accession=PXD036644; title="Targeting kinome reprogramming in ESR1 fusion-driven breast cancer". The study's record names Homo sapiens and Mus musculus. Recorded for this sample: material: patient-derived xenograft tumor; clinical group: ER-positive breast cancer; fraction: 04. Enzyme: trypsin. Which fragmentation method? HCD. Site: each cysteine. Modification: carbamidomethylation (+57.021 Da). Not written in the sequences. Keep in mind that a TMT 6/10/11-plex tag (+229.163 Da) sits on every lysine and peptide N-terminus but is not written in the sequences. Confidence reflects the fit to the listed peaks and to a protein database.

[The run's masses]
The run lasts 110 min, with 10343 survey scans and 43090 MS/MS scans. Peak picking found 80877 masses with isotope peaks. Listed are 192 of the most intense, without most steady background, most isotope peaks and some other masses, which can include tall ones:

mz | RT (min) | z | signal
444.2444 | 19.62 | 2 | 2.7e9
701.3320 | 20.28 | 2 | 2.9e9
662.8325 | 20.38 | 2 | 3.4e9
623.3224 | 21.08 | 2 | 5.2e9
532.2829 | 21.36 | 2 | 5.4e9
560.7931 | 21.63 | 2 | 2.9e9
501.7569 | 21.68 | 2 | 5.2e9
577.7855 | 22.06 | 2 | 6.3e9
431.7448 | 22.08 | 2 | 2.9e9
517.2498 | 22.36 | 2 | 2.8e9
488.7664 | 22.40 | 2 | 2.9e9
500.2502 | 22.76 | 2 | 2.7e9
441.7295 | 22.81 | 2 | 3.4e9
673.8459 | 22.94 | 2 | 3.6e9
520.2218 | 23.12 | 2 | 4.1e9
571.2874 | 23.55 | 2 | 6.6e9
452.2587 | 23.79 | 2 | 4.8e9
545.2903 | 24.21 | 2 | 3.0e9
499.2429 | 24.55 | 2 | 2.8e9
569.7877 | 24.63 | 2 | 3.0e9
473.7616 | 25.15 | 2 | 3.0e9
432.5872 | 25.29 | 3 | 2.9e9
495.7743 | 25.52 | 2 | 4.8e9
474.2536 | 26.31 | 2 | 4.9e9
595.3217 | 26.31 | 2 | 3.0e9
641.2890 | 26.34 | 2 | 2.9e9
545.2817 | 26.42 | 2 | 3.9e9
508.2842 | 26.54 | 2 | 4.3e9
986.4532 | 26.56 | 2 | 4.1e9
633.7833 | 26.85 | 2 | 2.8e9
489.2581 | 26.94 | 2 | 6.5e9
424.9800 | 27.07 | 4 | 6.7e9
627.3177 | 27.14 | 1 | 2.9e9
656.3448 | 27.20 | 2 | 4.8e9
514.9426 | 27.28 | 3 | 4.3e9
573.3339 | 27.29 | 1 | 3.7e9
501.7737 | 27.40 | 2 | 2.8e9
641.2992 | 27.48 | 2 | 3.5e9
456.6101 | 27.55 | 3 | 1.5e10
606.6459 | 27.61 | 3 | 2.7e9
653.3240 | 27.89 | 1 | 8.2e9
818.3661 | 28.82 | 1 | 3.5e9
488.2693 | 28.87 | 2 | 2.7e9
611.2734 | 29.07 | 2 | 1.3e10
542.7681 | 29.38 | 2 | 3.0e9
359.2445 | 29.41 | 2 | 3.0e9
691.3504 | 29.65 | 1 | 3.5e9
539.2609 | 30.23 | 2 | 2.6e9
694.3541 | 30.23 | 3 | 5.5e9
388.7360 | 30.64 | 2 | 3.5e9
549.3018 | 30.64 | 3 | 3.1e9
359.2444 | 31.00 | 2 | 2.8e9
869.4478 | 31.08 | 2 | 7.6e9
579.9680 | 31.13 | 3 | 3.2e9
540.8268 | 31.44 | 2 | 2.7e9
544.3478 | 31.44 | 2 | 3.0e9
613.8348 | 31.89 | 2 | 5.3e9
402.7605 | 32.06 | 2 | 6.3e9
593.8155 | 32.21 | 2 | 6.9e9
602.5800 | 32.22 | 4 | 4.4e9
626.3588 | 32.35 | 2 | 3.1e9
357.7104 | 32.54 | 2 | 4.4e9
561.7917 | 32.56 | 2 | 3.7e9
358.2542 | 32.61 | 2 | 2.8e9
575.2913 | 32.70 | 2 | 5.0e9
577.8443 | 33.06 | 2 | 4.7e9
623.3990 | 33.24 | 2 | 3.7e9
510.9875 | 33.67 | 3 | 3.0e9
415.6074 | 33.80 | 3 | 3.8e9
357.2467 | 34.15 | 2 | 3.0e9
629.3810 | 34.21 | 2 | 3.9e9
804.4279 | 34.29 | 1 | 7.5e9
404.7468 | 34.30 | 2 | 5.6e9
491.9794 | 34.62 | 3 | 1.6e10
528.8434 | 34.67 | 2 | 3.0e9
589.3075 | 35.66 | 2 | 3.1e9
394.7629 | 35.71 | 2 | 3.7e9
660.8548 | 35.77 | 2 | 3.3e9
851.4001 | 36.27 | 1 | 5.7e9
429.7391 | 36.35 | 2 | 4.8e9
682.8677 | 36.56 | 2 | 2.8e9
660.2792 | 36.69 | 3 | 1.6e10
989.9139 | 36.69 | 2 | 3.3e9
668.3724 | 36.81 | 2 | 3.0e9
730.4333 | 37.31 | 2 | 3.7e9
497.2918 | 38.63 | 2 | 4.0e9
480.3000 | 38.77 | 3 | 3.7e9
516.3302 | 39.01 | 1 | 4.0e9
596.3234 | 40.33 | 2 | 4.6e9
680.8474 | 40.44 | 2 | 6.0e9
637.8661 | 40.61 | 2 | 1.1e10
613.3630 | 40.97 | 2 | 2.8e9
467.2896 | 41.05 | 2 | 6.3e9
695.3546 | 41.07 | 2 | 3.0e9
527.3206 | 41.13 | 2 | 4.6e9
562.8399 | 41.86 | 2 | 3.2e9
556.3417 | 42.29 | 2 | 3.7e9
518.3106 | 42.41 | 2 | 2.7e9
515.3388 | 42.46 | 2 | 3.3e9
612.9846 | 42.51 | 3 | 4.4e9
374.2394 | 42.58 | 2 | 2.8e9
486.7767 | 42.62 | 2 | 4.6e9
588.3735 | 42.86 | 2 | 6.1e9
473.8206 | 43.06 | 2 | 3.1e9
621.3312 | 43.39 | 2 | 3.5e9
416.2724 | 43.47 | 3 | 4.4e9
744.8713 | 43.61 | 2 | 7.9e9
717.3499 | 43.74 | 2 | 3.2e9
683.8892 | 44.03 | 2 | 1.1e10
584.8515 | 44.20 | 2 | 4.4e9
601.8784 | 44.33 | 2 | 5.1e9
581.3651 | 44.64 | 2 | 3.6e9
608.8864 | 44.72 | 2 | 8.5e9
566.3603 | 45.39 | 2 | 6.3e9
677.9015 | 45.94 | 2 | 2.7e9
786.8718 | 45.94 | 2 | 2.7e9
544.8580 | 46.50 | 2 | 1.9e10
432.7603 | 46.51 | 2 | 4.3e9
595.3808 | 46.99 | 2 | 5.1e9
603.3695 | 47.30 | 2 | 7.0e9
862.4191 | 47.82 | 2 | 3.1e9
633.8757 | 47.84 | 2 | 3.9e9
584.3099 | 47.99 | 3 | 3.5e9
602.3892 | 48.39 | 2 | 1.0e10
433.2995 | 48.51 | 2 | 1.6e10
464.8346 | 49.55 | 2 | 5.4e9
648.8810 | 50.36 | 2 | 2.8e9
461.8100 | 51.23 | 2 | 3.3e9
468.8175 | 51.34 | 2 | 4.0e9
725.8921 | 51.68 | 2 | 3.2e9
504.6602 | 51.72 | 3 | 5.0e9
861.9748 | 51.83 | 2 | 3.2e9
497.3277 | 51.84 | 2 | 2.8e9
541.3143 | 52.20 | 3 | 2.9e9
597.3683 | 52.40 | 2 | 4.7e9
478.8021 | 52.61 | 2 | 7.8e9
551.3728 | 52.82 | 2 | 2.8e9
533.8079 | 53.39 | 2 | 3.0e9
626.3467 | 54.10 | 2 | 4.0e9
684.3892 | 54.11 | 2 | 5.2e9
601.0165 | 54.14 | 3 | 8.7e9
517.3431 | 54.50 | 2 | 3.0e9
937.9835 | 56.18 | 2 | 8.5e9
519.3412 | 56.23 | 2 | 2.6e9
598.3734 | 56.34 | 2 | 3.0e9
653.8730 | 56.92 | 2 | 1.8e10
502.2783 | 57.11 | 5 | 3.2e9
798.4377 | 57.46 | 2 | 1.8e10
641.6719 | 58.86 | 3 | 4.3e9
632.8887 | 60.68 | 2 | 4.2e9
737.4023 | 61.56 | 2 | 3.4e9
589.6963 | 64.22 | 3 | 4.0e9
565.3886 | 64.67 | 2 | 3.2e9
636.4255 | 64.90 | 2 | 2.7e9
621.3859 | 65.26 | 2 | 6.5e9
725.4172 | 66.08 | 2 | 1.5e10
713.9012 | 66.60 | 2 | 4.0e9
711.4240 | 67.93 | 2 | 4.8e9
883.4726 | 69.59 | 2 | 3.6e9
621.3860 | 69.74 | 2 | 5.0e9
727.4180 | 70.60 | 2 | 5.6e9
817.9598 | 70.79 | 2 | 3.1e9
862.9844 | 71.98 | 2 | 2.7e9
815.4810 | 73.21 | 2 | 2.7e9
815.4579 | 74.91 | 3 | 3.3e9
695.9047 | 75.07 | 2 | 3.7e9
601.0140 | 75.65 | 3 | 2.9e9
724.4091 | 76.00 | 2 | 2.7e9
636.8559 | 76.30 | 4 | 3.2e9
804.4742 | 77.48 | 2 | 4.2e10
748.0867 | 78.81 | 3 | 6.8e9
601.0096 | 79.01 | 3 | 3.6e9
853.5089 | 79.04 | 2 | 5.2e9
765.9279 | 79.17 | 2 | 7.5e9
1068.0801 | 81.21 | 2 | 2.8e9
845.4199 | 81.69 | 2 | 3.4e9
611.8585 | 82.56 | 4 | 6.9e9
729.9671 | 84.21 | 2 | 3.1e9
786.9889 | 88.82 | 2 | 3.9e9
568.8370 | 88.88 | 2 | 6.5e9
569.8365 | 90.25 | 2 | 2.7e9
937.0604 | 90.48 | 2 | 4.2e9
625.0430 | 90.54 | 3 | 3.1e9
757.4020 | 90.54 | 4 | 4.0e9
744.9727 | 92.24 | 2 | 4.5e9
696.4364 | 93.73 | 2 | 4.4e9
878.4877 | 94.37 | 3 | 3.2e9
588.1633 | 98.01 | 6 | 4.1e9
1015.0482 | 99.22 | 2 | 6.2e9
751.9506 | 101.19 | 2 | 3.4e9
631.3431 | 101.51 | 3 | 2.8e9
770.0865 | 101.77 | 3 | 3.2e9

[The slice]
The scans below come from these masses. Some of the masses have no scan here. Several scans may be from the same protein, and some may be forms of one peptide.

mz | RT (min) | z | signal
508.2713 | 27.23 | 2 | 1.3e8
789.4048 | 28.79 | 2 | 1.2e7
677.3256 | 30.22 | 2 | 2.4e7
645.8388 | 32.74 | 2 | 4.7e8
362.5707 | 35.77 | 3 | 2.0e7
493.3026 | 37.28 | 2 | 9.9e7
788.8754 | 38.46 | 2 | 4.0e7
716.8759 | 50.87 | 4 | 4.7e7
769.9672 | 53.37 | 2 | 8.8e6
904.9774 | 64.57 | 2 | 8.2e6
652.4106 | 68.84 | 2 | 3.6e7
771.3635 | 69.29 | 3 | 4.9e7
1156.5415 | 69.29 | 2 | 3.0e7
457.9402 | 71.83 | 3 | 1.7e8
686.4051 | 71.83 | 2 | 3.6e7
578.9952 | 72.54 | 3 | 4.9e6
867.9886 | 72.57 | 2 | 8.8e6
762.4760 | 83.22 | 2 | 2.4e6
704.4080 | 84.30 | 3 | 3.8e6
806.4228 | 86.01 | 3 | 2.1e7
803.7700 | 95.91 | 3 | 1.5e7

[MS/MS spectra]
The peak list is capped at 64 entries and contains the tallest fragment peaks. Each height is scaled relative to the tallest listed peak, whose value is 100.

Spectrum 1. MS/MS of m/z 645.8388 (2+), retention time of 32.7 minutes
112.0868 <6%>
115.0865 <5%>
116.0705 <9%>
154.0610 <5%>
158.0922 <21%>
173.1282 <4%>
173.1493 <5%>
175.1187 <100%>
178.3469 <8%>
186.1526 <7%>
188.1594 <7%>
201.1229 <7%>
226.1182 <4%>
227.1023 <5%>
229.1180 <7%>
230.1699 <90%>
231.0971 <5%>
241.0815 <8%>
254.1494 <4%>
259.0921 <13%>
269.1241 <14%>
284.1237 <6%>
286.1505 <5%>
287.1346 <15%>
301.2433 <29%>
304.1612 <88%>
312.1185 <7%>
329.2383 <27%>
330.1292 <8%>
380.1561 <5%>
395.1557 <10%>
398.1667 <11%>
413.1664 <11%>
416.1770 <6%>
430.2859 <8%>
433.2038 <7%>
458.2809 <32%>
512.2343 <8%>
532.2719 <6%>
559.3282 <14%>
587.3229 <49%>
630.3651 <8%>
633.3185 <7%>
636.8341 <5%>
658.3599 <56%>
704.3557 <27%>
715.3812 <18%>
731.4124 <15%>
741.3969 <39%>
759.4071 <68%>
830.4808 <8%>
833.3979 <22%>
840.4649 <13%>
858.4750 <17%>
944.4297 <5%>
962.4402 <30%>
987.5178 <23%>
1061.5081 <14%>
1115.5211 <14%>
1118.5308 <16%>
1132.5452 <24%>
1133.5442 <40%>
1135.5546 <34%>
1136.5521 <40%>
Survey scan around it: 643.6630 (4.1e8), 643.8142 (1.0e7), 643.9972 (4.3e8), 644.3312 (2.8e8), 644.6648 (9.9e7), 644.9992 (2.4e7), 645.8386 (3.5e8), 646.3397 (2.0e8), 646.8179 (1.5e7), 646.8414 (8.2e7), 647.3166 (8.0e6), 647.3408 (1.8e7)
Top hit: VEEATVEER - very high, 99%
From: Ensconsin (MAP7, Q14244, Homo sapiens)
Marked peaks: 175.1187 y1 | 230.1699 whole tag | 304.1612 y2 | 759.4071 b5 | 658.3599 b4 | 587.3229 b3 | 741.3969 b5-H2O | 458.2809 b2 | 962.4402 y8 | 301.2433 a1 | 704.3557 y6 | 329.2383 b1 | 987.5178 b7 | 833.3979 y7 | 158.0922 y1-NH3 | 858.4750 b6 | 731.4124 a5 | 287.1346 y2-NH3 | 559.3282 a3 | 840.4649 b6-H2O | 259.0921 internal-EE | 241.0815 internal-EE-H2O | 630.3651 a4 | 430.2859 a2 | 830.4808 a6 | 330.1292 internal-EEA | 201.1229 internal-TV | 633.3185 y5 | 229.1180 internal-VE | 433.2038 y3 | 312.1185 internal-EEA-H2O | 532.2719 y4 | 416.1770 y3-NH3 | 112.0868 R-NH3 immonium | 286.1505 y2-H2O | 944.4297 y8-H2O | 231.0971 internal-EE-CO | 636.8341 precursor-H2O^2 | 173.1282 internal-TV-CO

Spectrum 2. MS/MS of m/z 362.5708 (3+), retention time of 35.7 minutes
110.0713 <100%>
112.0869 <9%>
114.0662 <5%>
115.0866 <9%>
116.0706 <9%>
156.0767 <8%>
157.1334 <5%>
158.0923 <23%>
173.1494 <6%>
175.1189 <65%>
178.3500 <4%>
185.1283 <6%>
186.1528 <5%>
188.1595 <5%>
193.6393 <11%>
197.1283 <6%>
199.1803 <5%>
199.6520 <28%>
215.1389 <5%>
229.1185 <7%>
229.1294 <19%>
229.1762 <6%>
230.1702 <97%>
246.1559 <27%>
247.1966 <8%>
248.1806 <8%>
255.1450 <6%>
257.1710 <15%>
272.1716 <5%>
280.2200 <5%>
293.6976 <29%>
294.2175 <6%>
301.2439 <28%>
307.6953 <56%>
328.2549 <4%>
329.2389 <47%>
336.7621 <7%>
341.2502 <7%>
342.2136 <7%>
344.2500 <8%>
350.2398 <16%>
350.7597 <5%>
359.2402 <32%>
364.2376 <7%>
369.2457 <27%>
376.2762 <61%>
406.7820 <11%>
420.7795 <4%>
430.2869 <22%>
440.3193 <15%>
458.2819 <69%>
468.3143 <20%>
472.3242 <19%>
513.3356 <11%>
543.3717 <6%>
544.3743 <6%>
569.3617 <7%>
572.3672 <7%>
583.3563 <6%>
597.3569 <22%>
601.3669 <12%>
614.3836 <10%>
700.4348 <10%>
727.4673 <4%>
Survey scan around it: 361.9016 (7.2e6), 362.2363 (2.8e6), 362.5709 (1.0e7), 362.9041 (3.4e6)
Top hit: RVEILAR - very high, 99%
From: VPS35 endosomal protein-sorting factor-like (Vps35l, Q8BWQ6, Mus musculus)
Marked peaks: 230.1702 whole tag | 175.1189 y1 | 307.6953 b3^2 | 359.2402 y3 | 246.1559 y2 | 158.0923 y1-NH3 | 597.3569 b3-NH3 | 468.3143 b2-NH3 | 472.3242 y4 | 229.1294 y2-NH3 | 601.3669 y5 | 193.6393 b1^2 | 700.4348 y6 | 614.3836 b3 | 112.0869 R-NH3 immonium | 364.2376 b4^2 | 342.2136 y3-NH3 | 583.3563 y5-H2O | 727.4673 b4 | 420.7795 b5^2

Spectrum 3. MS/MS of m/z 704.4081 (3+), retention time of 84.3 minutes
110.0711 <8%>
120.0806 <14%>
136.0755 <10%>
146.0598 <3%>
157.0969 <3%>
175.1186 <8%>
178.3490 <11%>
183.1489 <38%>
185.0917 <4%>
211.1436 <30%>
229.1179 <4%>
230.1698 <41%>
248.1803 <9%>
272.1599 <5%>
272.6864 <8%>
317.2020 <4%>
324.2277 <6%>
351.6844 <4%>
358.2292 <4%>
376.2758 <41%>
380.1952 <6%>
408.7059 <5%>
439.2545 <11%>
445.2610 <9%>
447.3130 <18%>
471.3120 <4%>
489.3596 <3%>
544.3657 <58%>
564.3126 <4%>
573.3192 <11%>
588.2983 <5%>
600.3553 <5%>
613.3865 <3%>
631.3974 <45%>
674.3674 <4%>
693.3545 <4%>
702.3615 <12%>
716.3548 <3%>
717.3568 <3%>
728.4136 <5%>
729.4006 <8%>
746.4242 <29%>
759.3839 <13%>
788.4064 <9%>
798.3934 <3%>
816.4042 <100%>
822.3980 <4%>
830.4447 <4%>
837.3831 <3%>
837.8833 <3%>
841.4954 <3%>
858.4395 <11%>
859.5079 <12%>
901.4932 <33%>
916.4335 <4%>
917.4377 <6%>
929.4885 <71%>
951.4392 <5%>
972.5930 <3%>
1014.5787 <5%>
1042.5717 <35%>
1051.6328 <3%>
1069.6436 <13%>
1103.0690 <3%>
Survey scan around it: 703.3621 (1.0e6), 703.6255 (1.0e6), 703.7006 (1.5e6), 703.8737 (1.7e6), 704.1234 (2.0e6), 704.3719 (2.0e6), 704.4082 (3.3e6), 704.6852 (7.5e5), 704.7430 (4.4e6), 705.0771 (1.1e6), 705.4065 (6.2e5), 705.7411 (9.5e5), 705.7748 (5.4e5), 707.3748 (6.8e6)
Top hit: SQQEGGILPLLDSPAK - very high, 99%
From: UDP-glucuronosyltransferase 1A7 (Ugt1a7, Q6ZQM8, Mus musculus)
Marked peaks: 816.4042 b6 | 929.4885 b7 | 544.3657 y3 | 631.3974 y4 | 230.1698 whole tag | 376.2758 y1 | 183.1489 internal-LP-CO | 1042.5717 b8 | 901.4932 a7 | 211.1436 internal-LP | 746.4242 y5 | 447.3130 y2 | 1069.6436 y8 | 759.3839 b5 | 702.3615 b4 | 859.5079 y6 | 439.2545 internal-PLLD | 573.3192 b3 | 445.2610 b2 | 788.4064 a6 | 272.6864 y3^2 | 729.4006 y5-NH3 | 324.2277 internal-ILP | 728.4136 y5-H2O | 1014.5787 a8 | 317.2020 b1 | 185.0917 internal-SP | 229.1179 internal-LD | 674.3674 a4 | 841.4954 y6-H2O | 972.5930 y7 | 1051.6328 y8-H2O | 798.3934 b6-H2O | 613.3865 y4-H2O | 157.0969 internal-SP-CO

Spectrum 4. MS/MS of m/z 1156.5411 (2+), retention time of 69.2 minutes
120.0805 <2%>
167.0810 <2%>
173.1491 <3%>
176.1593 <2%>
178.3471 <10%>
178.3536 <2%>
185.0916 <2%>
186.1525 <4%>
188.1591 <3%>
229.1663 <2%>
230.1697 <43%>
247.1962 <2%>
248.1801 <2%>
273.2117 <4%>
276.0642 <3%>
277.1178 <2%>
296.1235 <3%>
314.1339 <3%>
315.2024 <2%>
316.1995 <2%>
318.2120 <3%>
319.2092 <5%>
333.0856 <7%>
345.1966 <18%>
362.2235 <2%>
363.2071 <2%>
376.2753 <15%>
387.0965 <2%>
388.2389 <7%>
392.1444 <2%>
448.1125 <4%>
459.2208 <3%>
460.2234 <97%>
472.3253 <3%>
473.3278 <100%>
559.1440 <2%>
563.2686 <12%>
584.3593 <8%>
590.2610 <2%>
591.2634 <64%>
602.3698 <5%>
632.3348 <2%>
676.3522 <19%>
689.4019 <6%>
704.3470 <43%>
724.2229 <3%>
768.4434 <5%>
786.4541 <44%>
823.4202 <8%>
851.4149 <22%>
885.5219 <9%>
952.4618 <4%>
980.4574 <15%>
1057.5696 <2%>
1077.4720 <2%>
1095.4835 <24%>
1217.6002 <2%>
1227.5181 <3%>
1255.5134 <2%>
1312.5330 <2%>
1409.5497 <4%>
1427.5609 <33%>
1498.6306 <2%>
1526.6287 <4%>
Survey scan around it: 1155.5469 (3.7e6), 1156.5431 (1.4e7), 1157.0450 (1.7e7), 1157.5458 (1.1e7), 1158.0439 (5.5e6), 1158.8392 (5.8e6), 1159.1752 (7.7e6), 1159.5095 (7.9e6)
Top hit: DDMIFEDCGDVPSEPK - very high, 99%
From: Sodium/potassium-transporting ATPase subunit beta-1 (ATP1B1, P05026, Homo sapiens)
Marked peaks: 473.3278 y2 | 460.2234 b2 | 591.2634 b3 | 786.4541 y5 | 230.1697 whole tag | 704.3470 b4 | 1427.5609 b10 | 1095.4835 b7 | 851.4149 b5 | 676.3522 a4 | 345.1966 b1 | 980.4574 b6 | 376.2753 y1 | 563.2686 a3 | 885.5219 y6 | 584.3593 y3-H2O | 823.4202 a5 | 333.0856 internal-DCG | 689.4019 y4 | 768.4434 y5-H2O | 602.3698 y3 | 1526.6287 b11 | 1409.5497 b10-H2O | 448.1125 internal-DCGD | 952.4618 a6 | 296.1235 internal-PSE-H2O | 314.1339 internal-PSE | 276.0642 internal-DC | 1227.5181 a8 | 1255.5134 b8 | 392.1444 internal-FED | 1312.5330 b9 | 167.0810 internal-PS-H2O | 1498.6306 a11 | 1217.6002 y9 | 120.0805 F immonium | 277.1178 internal-FE | 1077.4720 b7-H2O | 185.0916 internal-PS | 1057.5696 y8

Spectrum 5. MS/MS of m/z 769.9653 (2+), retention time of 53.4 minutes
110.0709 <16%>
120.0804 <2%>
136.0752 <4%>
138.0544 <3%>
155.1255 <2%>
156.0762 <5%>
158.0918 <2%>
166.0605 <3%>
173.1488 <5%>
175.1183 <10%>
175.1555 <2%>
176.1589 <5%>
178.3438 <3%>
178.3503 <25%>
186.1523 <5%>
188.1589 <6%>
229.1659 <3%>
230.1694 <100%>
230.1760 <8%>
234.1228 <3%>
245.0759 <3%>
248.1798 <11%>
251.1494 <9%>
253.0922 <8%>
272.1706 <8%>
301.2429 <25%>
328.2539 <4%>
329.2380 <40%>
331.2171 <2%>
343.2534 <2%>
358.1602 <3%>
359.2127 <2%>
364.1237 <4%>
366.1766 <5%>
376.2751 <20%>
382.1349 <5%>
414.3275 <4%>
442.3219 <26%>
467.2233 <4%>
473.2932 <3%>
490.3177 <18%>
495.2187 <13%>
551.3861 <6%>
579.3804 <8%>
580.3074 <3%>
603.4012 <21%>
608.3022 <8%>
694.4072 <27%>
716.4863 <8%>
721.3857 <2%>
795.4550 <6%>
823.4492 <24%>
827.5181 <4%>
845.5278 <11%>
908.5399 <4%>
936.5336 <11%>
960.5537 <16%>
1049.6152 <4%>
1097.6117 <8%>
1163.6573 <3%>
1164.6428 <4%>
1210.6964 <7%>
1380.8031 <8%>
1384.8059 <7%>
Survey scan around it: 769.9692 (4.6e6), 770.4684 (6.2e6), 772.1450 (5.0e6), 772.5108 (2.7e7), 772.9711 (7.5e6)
Top hit: VLHDEILNK - very high, 99%
From: UDP-N-acetylglucosamine transporter (SLC35A3, Q9Y2D2, Homo sapiens)
Marked peaks: 230.1694 whole tag | 329.2380 b1 | 694.4072 b4 | 442.3219 b2 | 301.2429 a1 | 823.4492 b5 | 603.4012 y3 | 376.2751 y1 | 490.3177 y2 | 110.0709 H immonium | 960.5537 y6 | 495.2187 internal-LHDE | 936.5336 b6 | 845.5278 y5 | 251.1494 internal-LH | 1097.6117 y7 | 253.0922 internal-HD | 716.4863 y4 | 579.3804 b3 | 1210.6964 y8 | 795.4550 a5 | 551.3861 a3 | 382.1349 internal-HDE | 366.1766 internal-LHD | 1049.6152 b7 | 908.5399 a6 | 414.3275 a2 | 364.1237 internal-HDE-H2O | 827.5181 y5-H2O | 1163.6573 b8 | 358.1602 internal-DEI | 245.0759 internal-DE | 473.2932 y2-NH3

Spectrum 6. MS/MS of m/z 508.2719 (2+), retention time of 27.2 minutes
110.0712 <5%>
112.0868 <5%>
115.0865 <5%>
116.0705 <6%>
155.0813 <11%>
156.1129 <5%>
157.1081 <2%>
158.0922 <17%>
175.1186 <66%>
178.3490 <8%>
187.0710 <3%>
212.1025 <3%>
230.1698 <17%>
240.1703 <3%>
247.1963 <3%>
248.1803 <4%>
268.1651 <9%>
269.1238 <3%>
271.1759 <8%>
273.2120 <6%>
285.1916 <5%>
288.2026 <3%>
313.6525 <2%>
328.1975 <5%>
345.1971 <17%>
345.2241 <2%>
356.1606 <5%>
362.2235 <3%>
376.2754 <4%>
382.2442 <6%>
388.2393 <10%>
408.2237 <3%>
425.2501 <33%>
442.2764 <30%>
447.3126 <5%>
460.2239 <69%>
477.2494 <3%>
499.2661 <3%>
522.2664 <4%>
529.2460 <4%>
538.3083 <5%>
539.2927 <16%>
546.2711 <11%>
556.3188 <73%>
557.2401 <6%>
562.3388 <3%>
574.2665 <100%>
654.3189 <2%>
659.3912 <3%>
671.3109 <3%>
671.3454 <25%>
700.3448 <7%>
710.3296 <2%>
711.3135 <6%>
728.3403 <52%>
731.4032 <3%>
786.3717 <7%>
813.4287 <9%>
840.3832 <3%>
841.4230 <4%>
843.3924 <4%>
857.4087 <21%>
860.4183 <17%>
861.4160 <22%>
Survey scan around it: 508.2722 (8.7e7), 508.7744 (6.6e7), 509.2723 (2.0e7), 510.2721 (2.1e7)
Top hit: DDNPGLR - very high, 99%
From: RNA 3'-terminal phosphate cyclase-like protein (RCL1, Q9Y2P8, Homo sapiens)
Marked peaks: 574.2665 b3 | 556.3188 y5 | 460.2239 b2 | 175.1186 y1 | 728.3403 b5 | 425.2501 y4-NH3 | 442.2764 y4 | 671.3454 y6 | 158.0922 y1-NH3 | 345.1971 b1 | 230.1698 whole tag | 539.2927 y5-NH3 | 546.2711 a3 | 155.0813 internal-PG | 813.4287 a6 | 268.1651 internal-PGL | 271.1759 y2-NH3 | 700.3448 a5 | 557.2401 b3-NH3 | 711.3135 b5-NH3 | 328.1975 y3-NH3 | 112.0868 R-NH3 immonium | 841.4230 b6 | 212.1025 internal-NP | 499.2661 precursor-H2O^2 | 288.2026 y2 | 269.1238 internal-NPG | 654.3189 y6-NH3 | 345.2241 y3 | 157.1081 y1-H2O | 710.3296 b5-H2O

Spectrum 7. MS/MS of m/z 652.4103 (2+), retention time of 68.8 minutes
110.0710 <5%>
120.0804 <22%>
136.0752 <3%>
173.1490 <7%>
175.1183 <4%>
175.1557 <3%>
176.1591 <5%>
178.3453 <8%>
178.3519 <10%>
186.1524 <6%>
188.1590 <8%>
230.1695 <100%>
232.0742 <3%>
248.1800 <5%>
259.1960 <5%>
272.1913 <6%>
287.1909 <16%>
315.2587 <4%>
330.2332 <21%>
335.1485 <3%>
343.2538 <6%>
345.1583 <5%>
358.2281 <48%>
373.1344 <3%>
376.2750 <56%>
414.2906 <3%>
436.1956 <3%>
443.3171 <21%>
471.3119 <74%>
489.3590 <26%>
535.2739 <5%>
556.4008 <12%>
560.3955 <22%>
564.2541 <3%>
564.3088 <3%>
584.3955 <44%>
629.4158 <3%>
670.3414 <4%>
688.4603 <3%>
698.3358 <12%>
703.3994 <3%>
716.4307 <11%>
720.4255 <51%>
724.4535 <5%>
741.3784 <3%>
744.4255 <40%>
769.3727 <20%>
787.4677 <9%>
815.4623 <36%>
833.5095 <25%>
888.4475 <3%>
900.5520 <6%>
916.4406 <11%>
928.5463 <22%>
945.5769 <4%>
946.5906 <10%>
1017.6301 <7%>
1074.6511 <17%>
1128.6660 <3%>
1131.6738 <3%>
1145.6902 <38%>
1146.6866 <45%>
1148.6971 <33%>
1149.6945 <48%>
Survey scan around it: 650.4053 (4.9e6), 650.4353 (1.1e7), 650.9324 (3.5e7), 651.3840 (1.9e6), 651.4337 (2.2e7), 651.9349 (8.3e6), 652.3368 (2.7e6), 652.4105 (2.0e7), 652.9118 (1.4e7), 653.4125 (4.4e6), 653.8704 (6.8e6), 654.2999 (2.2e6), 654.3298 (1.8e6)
Top hit: GALICALK - very high, 99%
From: S-formylglutathione hydrolase (ESD, P10768, Homo sapiens)
Marked peaks: 230.1695 whole tag | 471.3119 b3 | 376.2750 y1 | 720.4255 y4 | 358.2281 b2 | 584.3955 b4 | 744.4255 b5 | 815.4623 b6 | 489.3590 y2 | 833.5095 y5 | 928.5463 b7 | 560.3955 y3 | 443.3171 a3 | 330.2332 a2 | 287.1909 b1 | 556.4008 a4 | 716.4307 a5 | 946.5906 y6 | 787.4677 a6 | 1017.6301 y7 | 900.5520 a7 | 259.1960 a1 | 345.1583 internal-ICA | 703.3994 y4-NH3 | 232.0742 internal-CA

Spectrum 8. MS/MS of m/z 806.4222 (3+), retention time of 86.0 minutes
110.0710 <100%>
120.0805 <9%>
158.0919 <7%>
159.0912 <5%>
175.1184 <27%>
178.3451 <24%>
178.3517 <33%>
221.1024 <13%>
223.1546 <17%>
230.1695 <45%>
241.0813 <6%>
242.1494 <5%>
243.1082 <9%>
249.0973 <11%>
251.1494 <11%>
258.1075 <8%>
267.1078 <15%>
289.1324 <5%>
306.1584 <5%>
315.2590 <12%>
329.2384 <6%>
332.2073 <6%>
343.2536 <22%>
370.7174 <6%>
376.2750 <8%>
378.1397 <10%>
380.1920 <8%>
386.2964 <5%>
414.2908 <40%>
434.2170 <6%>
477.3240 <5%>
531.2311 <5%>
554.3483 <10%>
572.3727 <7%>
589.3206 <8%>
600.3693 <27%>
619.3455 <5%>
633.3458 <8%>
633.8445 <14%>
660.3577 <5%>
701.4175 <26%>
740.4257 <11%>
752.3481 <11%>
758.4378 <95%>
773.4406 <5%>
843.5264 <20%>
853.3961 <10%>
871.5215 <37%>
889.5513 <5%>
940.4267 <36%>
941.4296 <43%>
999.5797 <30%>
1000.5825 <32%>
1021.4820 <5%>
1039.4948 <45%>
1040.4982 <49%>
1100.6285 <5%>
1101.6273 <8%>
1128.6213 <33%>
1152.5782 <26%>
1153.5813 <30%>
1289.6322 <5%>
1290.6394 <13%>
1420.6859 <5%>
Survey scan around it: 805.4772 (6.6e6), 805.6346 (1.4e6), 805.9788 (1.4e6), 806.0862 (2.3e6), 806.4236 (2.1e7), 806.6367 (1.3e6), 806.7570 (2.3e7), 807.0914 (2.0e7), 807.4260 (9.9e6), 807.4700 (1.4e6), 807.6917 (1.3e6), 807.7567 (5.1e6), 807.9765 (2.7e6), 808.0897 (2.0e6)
Top hit: LAWTGIQEHLVSTGFNQMR - very high, 99%
From: Coronin-7 (Coro7, Q9D2V7, Mus musculus)
Marked peaks: 110.0710 H immonium | 758.4378 b5 | 1040.4982 y9+i | 230.1695 whole tag | 1039.4948 y9 | 414.2908 b2 | 871.5215 b6 | 940.4267 y8 | 1128.6213 b8 | 1000.5825 b7+i | 999.5797 b7 | 1153.5813 y10+i | 175.1184 y1 | 600.3693 b3 | 1152.5782 y10 | 701.4175 b4 | 343.2536 b1 | 843.5264 a6 | 223.1546 internal-HL-CO | 267.1078 internal-EH | 315.2590 a1 | 740.4257 b5-H2O | 249.0973 internal-EH-H2O | 251.1494 internal-HL | 752.3481 y6 | 853.3961 y7 | 120.0805 F immonium | 243.1082 internal-NQ | 380.1920 internal-EHL | 258.1075 internal-QE | 633.3458 b9^2 | 572.3727 a3 | 158.0919 y1-NH3 | 434.2170 y3 | 159.0912 W immonium | 531.2311 y4-NH3 | 289.1324 y2-NH3 | 242.1494 internal-IQ | 386.2964 a2 | 306.1584 y2 | 1100.6285 a8 | 1289.6322 y11 | 1021.4820 y9-H2O

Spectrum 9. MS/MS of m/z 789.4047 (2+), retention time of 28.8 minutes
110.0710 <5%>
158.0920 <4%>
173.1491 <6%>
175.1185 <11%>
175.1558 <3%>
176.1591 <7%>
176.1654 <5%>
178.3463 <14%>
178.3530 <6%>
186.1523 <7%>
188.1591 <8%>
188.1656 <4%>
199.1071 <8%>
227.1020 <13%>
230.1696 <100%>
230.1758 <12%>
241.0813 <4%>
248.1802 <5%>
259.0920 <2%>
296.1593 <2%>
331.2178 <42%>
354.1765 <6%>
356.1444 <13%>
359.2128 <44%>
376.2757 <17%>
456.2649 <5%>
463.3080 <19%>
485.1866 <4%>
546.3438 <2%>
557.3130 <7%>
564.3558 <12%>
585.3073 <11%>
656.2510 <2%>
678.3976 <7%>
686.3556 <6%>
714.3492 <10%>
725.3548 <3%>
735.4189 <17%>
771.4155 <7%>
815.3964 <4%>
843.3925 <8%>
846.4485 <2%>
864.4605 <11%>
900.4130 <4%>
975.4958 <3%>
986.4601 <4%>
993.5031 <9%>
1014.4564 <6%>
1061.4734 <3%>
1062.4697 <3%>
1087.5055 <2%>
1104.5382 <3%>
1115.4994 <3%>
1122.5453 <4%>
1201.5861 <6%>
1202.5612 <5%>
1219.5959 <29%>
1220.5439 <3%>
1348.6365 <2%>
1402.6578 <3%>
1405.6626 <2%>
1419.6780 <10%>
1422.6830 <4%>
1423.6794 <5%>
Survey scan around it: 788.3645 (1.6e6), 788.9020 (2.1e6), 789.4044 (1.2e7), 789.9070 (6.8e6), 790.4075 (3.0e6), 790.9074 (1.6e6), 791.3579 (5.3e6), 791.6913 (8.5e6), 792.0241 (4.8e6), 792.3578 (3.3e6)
Top hit: EPEEEGNTSK - very high, 99%
From: Rab3 GTPase-activating protein non-catalytic subunit (Rab3gap2, Q8BMG7, Mus musculus)
Marked peaks: 230.1696 whole tag | 359.2128 b1 | 331.2178 a1 | 1219.5959 y9 | 463.3080 y2 | 735.4189 y5 | 376.2757 y1 | 227.1020 internal-PE | 356.1444 internal-PEE | 564.3558 y3 | 585.3073 b3 | 864.4605 y6 | 714.3492 b4 | 993.5031 y7 | 199.1071 internal-PE-CO | 843.3925 b5 | 557.3130 a3 | 678.3976 y4 | 1014.4564 b7 | 686.3556 a4 | 1201.5861 y9-H2O | 456.2649 b2 | 241.0813 internal-EE-H2O | 485.1866 internal-PEEE | 1122.5453 y8 | 900.4130 b6 | 986.4601 a7 | 815.3964 a5 | 975.4958 y7-H2O | 1115.4994 b8 | 1104.5382 y8-H2O | 546.3438 y3-H2O | 846.4485 y6-H2O | 656.2510 internal-PEEEGN | 1087.5055 a8 | 259.0920 internal-EE

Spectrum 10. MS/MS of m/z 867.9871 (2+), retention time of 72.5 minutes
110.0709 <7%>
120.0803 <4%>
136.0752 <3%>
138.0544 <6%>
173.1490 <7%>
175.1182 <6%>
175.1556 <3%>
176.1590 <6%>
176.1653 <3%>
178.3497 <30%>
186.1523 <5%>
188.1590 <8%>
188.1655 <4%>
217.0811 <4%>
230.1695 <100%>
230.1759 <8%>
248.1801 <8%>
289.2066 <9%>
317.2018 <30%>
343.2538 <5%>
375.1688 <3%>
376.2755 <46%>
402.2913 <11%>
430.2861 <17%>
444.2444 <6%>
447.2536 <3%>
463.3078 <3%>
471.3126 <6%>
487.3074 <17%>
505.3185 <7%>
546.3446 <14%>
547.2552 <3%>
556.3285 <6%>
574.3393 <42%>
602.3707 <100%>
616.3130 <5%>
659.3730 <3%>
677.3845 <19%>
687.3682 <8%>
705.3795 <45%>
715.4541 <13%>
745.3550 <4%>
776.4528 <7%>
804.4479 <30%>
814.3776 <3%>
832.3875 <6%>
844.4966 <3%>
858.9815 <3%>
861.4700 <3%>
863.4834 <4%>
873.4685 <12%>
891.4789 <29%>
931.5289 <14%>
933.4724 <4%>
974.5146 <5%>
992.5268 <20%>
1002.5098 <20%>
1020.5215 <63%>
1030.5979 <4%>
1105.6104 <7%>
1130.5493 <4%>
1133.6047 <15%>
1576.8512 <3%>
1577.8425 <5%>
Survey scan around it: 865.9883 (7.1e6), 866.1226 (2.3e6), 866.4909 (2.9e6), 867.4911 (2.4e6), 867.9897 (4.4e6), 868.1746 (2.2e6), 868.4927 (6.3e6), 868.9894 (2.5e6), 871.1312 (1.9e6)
Top hit: SLGSMVSEIPEK - very high, 99%
From: UDP-glucuronosyltransferase 1A7 (Ugt1a7, Q6ZQM8, Mus musculus) (or a close relative)
Marked peaks: 602.3707 y3 | 230.1695 whole tag | 1020.5215 b8 | 376.2755 y1 | 705.3795 b5 | 574.3393 b4 | 317.2018 b1 | 804.4479 b6 | 891.4789 b7 | 992.5268 a8 | 1002.5098 b8-H2O | 677.3845 a5 | 430.2861 b2 | 487.3074 b3 | 1133.6047 b9 | 931.5289 y6 | 546.3446 a4 | 715.4541 y4 | 873.4685 b7-H2O | 402.2913 a2 | 289.2066 a1 | 687.3682 b5-H2O | 776.4528 a6 | 1105.6104 a9 | 505.3185 y2 | 556.3285 b4-H2O | 863.4834 a7 | 1030.5979 y7 | 217.0811 internal-SE | 858.9815 precursor-H2O^2 | 844.4966 y5 | 375.1688 internal-GSMV

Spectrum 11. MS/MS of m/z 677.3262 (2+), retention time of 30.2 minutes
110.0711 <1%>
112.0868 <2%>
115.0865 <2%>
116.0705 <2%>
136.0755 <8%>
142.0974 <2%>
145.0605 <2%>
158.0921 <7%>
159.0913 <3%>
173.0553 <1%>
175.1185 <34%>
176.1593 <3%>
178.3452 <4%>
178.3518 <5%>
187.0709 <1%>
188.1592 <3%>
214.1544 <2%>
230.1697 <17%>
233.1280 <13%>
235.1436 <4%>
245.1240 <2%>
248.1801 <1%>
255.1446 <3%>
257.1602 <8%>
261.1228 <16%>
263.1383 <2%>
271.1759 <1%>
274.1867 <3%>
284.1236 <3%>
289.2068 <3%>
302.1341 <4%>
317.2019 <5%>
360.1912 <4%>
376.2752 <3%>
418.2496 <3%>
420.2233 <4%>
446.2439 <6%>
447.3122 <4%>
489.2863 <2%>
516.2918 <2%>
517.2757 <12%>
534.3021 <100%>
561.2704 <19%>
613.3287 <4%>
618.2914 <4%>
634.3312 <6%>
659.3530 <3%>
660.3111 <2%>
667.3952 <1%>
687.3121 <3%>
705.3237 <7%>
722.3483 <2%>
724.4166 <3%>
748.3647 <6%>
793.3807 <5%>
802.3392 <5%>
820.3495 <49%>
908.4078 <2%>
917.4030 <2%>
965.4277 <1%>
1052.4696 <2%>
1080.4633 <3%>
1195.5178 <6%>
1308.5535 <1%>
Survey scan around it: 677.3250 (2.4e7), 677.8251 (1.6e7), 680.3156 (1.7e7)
Top hit: SEDGSDPYVR - very high, 99%
From: Isoform 2 of Extended synaptotagmin-2 (ESYT2, A0FGR8-2, Homo sapiens) (or a close relative)
Marked peaks: 534.3021 y4 | 820.3495 b6 | 175.1185 y1 | 561.2704 b3 | 230.1697 whole tag | 261.1228 internal-PY | 233.1280 internal-PY-CO | 517.2757 y4-NH3 | 257.1602 y2-NH3 | 136.0755 Y immonium | 158.0921 y1-NH3 | 705.3237 b5 | 446.2439 b2 | 793.3807 y7 | 802.3392 b6-H2O | 317.2019 b1 | 360.1912 internal-PYV | 420.2233 y3-NH3 | 618.2914 b4 | 235.1436 internal-YV-CO | 274.1867 y2 | 418.2496 a2 | 289.2068 a1 | 687.3121 b5-H2O | 1080.4633 b8 | 263.1383 internal-YV | 1052.4696 a8 | 112.0868 R-NH3 immonium | 917.4030 b7 | 516.2918 y4-H2O | 908.4078 y8 | 145.0605 internal-GS | 173.0553 internal-DG

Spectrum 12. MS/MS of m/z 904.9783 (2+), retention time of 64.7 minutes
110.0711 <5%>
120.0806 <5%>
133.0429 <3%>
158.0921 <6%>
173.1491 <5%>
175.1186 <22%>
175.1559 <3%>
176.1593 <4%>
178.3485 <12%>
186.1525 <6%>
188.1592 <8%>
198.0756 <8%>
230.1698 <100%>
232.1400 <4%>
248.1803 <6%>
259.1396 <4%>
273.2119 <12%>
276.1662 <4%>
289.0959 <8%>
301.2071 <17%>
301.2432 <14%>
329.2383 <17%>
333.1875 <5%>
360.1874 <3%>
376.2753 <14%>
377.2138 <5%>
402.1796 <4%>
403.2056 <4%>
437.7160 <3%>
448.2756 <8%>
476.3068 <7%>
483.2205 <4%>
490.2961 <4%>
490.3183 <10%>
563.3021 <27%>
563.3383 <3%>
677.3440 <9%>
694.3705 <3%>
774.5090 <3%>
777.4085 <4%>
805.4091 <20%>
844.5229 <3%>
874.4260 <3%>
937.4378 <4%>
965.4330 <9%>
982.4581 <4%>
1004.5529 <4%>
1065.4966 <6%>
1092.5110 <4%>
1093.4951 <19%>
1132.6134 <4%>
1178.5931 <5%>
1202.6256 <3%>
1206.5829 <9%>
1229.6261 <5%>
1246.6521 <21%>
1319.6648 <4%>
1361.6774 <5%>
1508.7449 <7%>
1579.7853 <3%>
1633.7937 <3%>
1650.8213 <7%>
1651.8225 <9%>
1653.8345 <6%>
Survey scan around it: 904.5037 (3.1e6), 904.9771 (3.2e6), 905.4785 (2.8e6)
Top hit: AFDNQCQILLTTR - very high, 99%
From: Apoptotic protease-activating factor 1 (Apaf1, O88879, Mus musculus)
Marked peaks: 230.1698 whole tag | 563.3021 b3 | 175.1186 y1 | 1246.6521 y10 | 805.4091 b5 | 1093.4951 b7 | 301.2071 b1 | 273.2119 a1 | 1206.5829 b8 | 965.4330 b6 | 677.3440 b4 | 289.0959 internal-QC | 448.2756 b2 | 1508.7449 y12 | 1065.4966 a7 | 158.0921 y1-NH3 | 1229.6261 y10-NH3 | 377.2138 y3 | 1361.6774 y11 | 120.0806 F immonium | 1319.6648 b9 | 1004.5529 y8 | 276.1662 y2 | 259.1396 y2-NH3 | 937.4378 a6 | 490.2961 y4 | 777.4085 a5 | 402.1796 internal-CQI | 1132.6134 y9 | 844.5229 y7 | 133.0429 C(cam) immonium | 360.1874 y3-NH3

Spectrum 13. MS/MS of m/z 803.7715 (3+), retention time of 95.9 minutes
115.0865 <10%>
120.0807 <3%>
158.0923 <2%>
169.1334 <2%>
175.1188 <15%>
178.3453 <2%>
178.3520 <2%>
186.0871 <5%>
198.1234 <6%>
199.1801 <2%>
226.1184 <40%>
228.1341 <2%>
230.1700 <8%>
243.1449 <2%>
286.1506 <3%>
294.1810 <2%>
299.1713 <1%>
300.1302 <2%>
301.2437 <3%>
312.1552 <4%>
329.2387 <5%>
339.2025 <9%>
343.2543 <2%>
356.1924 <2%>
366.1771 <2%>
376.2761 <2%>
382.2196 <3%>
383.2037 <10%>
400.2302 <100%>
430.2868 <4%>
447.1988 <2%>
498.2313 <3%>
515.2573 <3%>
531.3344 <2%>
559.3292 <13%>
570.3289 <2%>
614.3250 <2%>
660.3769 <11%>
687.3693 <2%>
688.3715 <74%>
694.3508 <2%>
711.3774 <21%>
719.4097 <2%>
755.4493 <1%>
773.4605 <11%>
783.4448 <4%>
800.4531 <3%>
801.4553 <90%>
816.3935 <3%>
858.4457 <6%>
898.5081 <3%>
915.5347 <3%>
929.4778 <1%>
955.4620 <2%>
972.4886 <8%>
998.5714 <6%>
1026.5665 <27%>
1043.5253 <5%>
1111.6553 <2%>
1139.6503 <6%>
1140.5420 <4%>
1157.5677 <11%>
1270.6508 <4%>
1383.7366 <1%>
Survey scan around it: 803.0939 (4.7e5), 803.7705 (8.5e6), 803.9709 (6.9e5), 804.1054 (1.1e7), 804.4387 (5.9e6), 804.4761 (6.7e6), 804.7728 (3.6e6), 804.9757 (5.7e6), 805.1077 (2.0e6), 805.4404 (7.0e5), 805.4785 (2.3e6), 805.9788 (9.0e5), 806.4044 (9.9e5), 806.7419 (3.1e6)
Top hit: VTEELPQLINANFPVDPQR - very high, 99%
From: S-formylglutathione hydrolase (ESD, P10768, Homo sapiens)
Marked peaks: 400.2302 y3 | 801.4553 b5 | 688.3715 b4 | 226.1184 internal-PQ | 1026.5665 b7 | 711.3774 y6 | 175.1188 y1 | 559.3292 b3 | 773.4605 a5 | 1157.5677 y10 | 660.3769 a4 | 383.2037 y3-NH3 | 339.2025 internal-LPQ | 230.1700 whole tag | 972.4886 y8 | 1139.6503 b8 | 998.5714 a7 | 858.4457 y7 | 198.1234 internal-PQ-CO | 329.2387 b1 | 1043.5253 y9 | 186.0871 internal-NA | 783.4448 b5-H2O | 312.1552 internal-PVD | 430.2868 b2 | 1270.6508 y11 | 1140.5420 y10-NH3 | 382.2196 y3-H2O | 498.2313 y4-NH3 | 515.2573 y4 | 120.0807 F immonium | 301.2437 a1 | 286.1506 y2-NH3 | 898.5081 b6 | 300.1302 internal-NAN | 228.1341 internal-IN | 158.0923 y1-NH3 | 694.3508 y6-NH3 | 531.3344 a3 | 955.4620 y8-NH3 | 1111.6553 a8 | 447.1988 internal-NANF | 614.3250 y5 | 356.1924 y6^2 | 299.1713 internal-INA | 1383.7366 y12

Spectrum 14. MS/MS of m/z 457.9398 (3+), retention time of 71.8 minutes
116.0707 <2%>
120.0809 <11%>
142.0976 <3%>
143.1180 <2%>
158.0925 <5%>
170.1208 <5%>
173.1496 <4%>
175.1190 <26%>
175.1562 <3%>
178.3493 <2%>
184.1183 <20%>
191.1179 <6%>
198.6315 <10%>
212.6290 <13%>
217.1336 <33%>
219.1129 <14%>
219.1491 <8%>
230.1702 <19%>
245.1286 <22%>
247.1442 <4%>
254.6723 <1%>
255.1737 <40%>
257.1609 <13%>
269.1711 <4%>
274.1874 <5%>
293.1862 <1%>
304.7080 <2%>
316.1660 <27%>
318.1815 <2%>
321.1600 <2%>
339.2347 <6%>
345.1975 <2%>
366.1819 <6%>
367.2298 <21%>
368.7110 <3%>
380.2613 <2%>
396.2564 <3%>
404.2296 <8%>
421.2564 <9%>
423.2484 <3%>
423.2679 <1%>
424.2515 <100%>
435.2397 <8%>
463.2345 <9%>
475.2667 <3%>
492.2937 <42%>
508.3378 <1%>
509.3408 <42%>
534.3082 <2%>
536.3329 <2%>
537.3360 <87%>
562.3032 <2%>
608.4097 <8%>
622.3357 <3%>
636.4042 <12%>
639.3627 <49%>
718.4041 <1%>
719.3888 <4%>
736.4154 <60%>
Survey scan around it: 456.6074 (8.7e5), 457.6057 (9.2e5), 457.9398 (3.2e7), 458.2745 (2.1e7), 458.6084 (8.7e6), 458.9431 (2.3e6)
Top hit: HGLVPFAFVR - very high, 99%
From: Serine/arginine-rich splicing factor 9 (SRSF9, Q13242, Homo sapiens)
Marked peaks: 424.2515 b2 | 537.3360 b3 | 736.4154 y6 | 639.3627 y5 | 509.3408 a3 | 492.2937 y4 | 217.1336 internal-PF-CO | 316.1660 internal-PFA | 175.1190 y1 | 245.1286 internal-PF | 367.2298 b1 | 184.1183 b1^2 | 230.1702 whole tag | 219.1129 internal-FA | 212.6290 b2^2 | 257.1609 y2-NH3 | 636.4042 b4 | 120.0809 F immonium | 421.2564 y3 | 463.2345 internal-PFAF | 404.2296 y3-NH3 | 608.4097 a4 | 219.1491 internal-FV-CO | 366.1819 internal-FAF | 191.1179 internal-FA-CO | 339.2347 a1 | 158.0925 y1-NH3 | 274.1874 y2 | 719.3888 y6-NH3 | 247.1442 internal-FV | 269.1711 b3^2 | 475.2667 y4-NH3 | 368.7110 y6^2 | 396.2564 a2 | 622.3357 y5-NH3 | 562.3032 internal-PFAFV | 318.1815 internal-AFV

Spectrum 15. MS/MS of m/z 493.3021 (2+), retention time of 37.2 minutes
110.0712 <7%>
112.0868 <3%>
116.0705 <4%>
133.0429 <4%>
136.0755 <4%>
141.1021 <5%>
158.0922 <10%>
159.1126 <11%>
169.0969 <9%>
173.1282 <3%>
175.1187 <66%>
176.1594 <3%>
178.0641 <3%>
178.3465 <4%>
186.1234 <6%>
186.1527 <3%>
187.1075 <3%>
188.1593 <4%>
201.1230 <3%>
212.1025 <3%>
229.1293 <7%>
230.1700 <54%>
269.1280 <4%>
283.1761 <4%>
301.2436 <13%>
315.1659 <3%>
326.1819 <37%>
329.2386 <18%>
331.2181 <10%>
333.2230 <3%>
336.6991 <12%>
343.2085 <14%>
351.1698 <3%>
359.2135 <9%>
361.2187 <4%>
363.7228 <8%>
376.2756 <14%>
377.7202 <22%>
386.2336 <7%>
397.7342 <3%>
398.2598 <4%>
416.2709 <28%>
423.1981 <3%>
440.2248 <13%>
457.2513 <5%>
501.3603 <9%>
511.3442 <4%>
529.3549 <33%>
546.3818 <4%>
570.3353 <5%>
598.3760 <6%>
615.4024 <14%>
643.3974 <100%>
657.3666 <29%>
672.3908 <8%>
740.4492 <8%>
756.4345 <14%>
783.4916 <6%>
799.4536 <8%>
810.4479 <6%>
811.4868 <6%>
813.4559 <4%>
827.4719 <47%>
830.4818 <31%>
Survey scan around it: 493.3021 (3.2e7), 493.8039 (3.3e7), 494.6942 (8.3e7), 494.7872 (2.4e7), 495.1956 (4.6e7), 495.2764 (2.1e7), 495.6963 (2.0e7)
Top hit: VSLNPAR - very high, 99%
From: Coronin-7 (Coro7, Q9D2V7, Mus musculus)
Marked peaks: 643.3974 b4 | 175.1187 y1 | 230.1700 whole tag | 326.1819 y3-NH3 | 529.3549 b3 | 657.3666 y6 | 416.2709 b2 | 329.2386 b1 | 343.2085 y3 | 615.4024 a4 | 440.2248 y4-NH3 | 301.2436 a1 | 158.0922 y1-NH3 | 501.3603 a3 | 169.0969 internal-PA | 740.4492 b5 | 229.1293 y4^2 | 783.4916 a6 | 811.4868 b6 | 570.3353 y5 | 457.2513 y4 | 141.1021 internal-PA-CO | 511.3442 b3-H2O | 398.2598 b2-H2O | 112.0868 R-NH3 immonium | 212.1025 internal-NP | 315.1659 internal-SLN | 201.1230 internal-SL | 173.1282 internal-SL-CO

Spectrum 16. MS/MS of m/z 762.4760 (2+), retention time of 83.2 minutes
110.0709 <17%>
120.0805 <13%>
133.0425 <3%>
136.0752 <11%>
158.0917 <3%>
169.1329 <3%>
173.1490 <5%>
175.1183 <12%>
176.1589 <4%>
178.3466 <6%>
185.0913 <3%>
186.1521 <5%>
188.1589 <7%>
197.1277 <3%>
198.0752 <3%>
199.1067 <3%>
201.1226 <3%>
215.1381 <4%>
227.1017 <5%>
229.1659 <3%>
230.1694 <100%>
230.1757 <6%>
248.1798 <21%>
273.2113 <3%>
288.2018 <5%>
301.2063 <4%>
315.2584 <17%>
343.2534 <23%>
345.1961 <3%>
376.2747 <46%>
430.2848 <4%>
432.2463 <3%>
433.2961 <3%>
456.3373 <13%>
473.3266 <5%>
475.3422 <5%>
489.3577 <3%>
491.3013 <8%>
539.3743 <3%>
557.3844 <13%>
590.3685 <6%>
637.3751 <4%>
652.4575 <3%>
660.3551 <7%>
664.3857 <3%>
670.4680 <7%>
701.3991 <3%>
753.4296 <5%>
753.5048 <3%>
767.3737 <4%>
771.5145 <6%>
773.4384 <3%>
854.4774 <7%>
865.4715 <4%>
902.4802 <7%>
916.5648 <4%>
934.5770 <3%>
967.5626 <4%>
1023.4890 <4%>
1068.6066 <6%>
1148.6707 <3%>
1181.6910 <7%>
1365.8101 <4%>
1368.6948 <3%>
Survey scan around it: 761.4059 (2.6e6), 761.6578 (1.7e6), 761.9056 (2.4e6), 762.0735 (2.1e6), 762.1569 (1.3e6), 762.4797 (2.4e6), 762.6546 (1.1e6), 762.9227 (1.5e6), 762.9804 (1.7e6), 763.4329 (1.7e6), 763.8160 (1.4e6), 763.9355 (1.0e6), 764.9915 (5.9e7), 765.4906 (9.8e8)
Top hit: ILTLTYVDK - very high, 99%
From: Signal recognition particle receptor subunit alpha (SRPRA, P08240, Homo sapiens)
Marked peaks: 230.1694 whole tag | 376.2747 y1 | 343.2534 b1 | 315.2584 a1 | 557.3844 b3 | 456.3373 b2 | 136.0752 Y immonium | 491.3013 y2 | 1181.6910 y8 | 854.4774 y5 | 670.4680 b4 | 771.5145 b5 | 590.3685 y3 | 1068.6066 y7 | 753.4296 y4 | 967.5626 y6 | 916.5648 b6-H2O | 539.3743 b3-H2O | 1148.6707 b8 | 753.5048 b5-H2O | 652.4575 b4-H2O | 934.5770 b6

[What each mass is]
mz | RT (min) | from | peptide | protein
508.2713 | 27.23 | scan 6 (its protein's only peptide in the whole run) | DDNPGLR | RCL1 (rests on one peptide)
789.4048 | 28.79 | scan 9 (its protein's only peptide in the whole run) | EPEEEGNTSK | Rab3gap2 (rests on one peptide)
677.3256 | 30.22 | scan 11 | SEDGSDPYVR | ESYT2 (or a close relative)
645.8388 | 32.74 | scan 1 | VEEATVEER | MAP7
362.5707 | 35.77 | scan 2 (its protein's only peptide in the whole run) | RVEILAR | Vps35l (rests on one peptide)
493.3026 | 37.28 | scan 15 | VSLNPAR | Coro7
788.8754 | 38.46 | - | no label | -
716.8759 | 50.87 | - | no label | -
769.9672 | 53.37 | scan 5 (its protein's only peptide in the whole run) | VLHDEILNK | SLC35A3 (rests on one peptide)
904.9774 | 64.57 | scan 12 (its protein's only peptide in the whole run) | AFDNQCQILLTTR | Apaf1 (rests on one peptide)
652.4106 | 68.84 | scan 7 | GALICALK | ESD
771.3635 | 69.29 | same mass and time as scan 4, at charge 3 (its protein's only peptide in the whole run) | DDMIFEDCGDVPSEPK | ATP1B1 (rests on one peptide)
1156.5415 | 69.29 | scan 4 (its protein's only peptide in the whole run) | DDMIFEDCGDVPSEPK | ATP1B1 (rests on one peptide)
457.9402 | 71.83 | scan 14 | HGLVPFAFVR | SRSF9
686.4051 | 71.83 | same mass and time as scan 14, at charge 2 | HGLVPFAFVR | SRSF9
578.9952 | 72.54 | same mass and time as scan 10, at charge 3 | SLGSMVSEIPEK | Ugt1a7 (or a close relative)
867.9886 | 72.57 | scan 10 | SLGSMVSEIPEK | Ugt1a7 (or a close relative)
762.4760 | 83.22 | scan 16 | ILTLTYVDK | SRPRA
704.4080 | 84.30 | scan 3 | SQQEGGILPLLDSPAK | Ugt1a7
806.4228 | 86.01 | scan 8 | LAWTGIQEHLVSTGFNQMR | Coro7
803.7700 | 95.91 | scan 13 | VTEELPQLINANFPVDPQR | ESD

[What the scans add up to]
- Scans 3 and 10: 2 peptides of UDP-glucuronosyltransferase 1A7 (Ugt1a7, Q6ZQM8, Mus musculus). These scans cover residues 100-115 and 304-315 of its 531 residues. 1 of the peptides could also come from a close relative.
- Scans 7 and 13: 2 peptides of S-formylglutathione hydrolase (ESD, P10768, Homo sapiens). These scans cover residues 124-142 and 154-161 of its 282 residues.
- Scans 8 and 15: 2 peptides of Coronin-7 (Coro7, Q9D2V7, Mus musculus). These scans cover residues 218-236 and 383-389 of its 922 residues.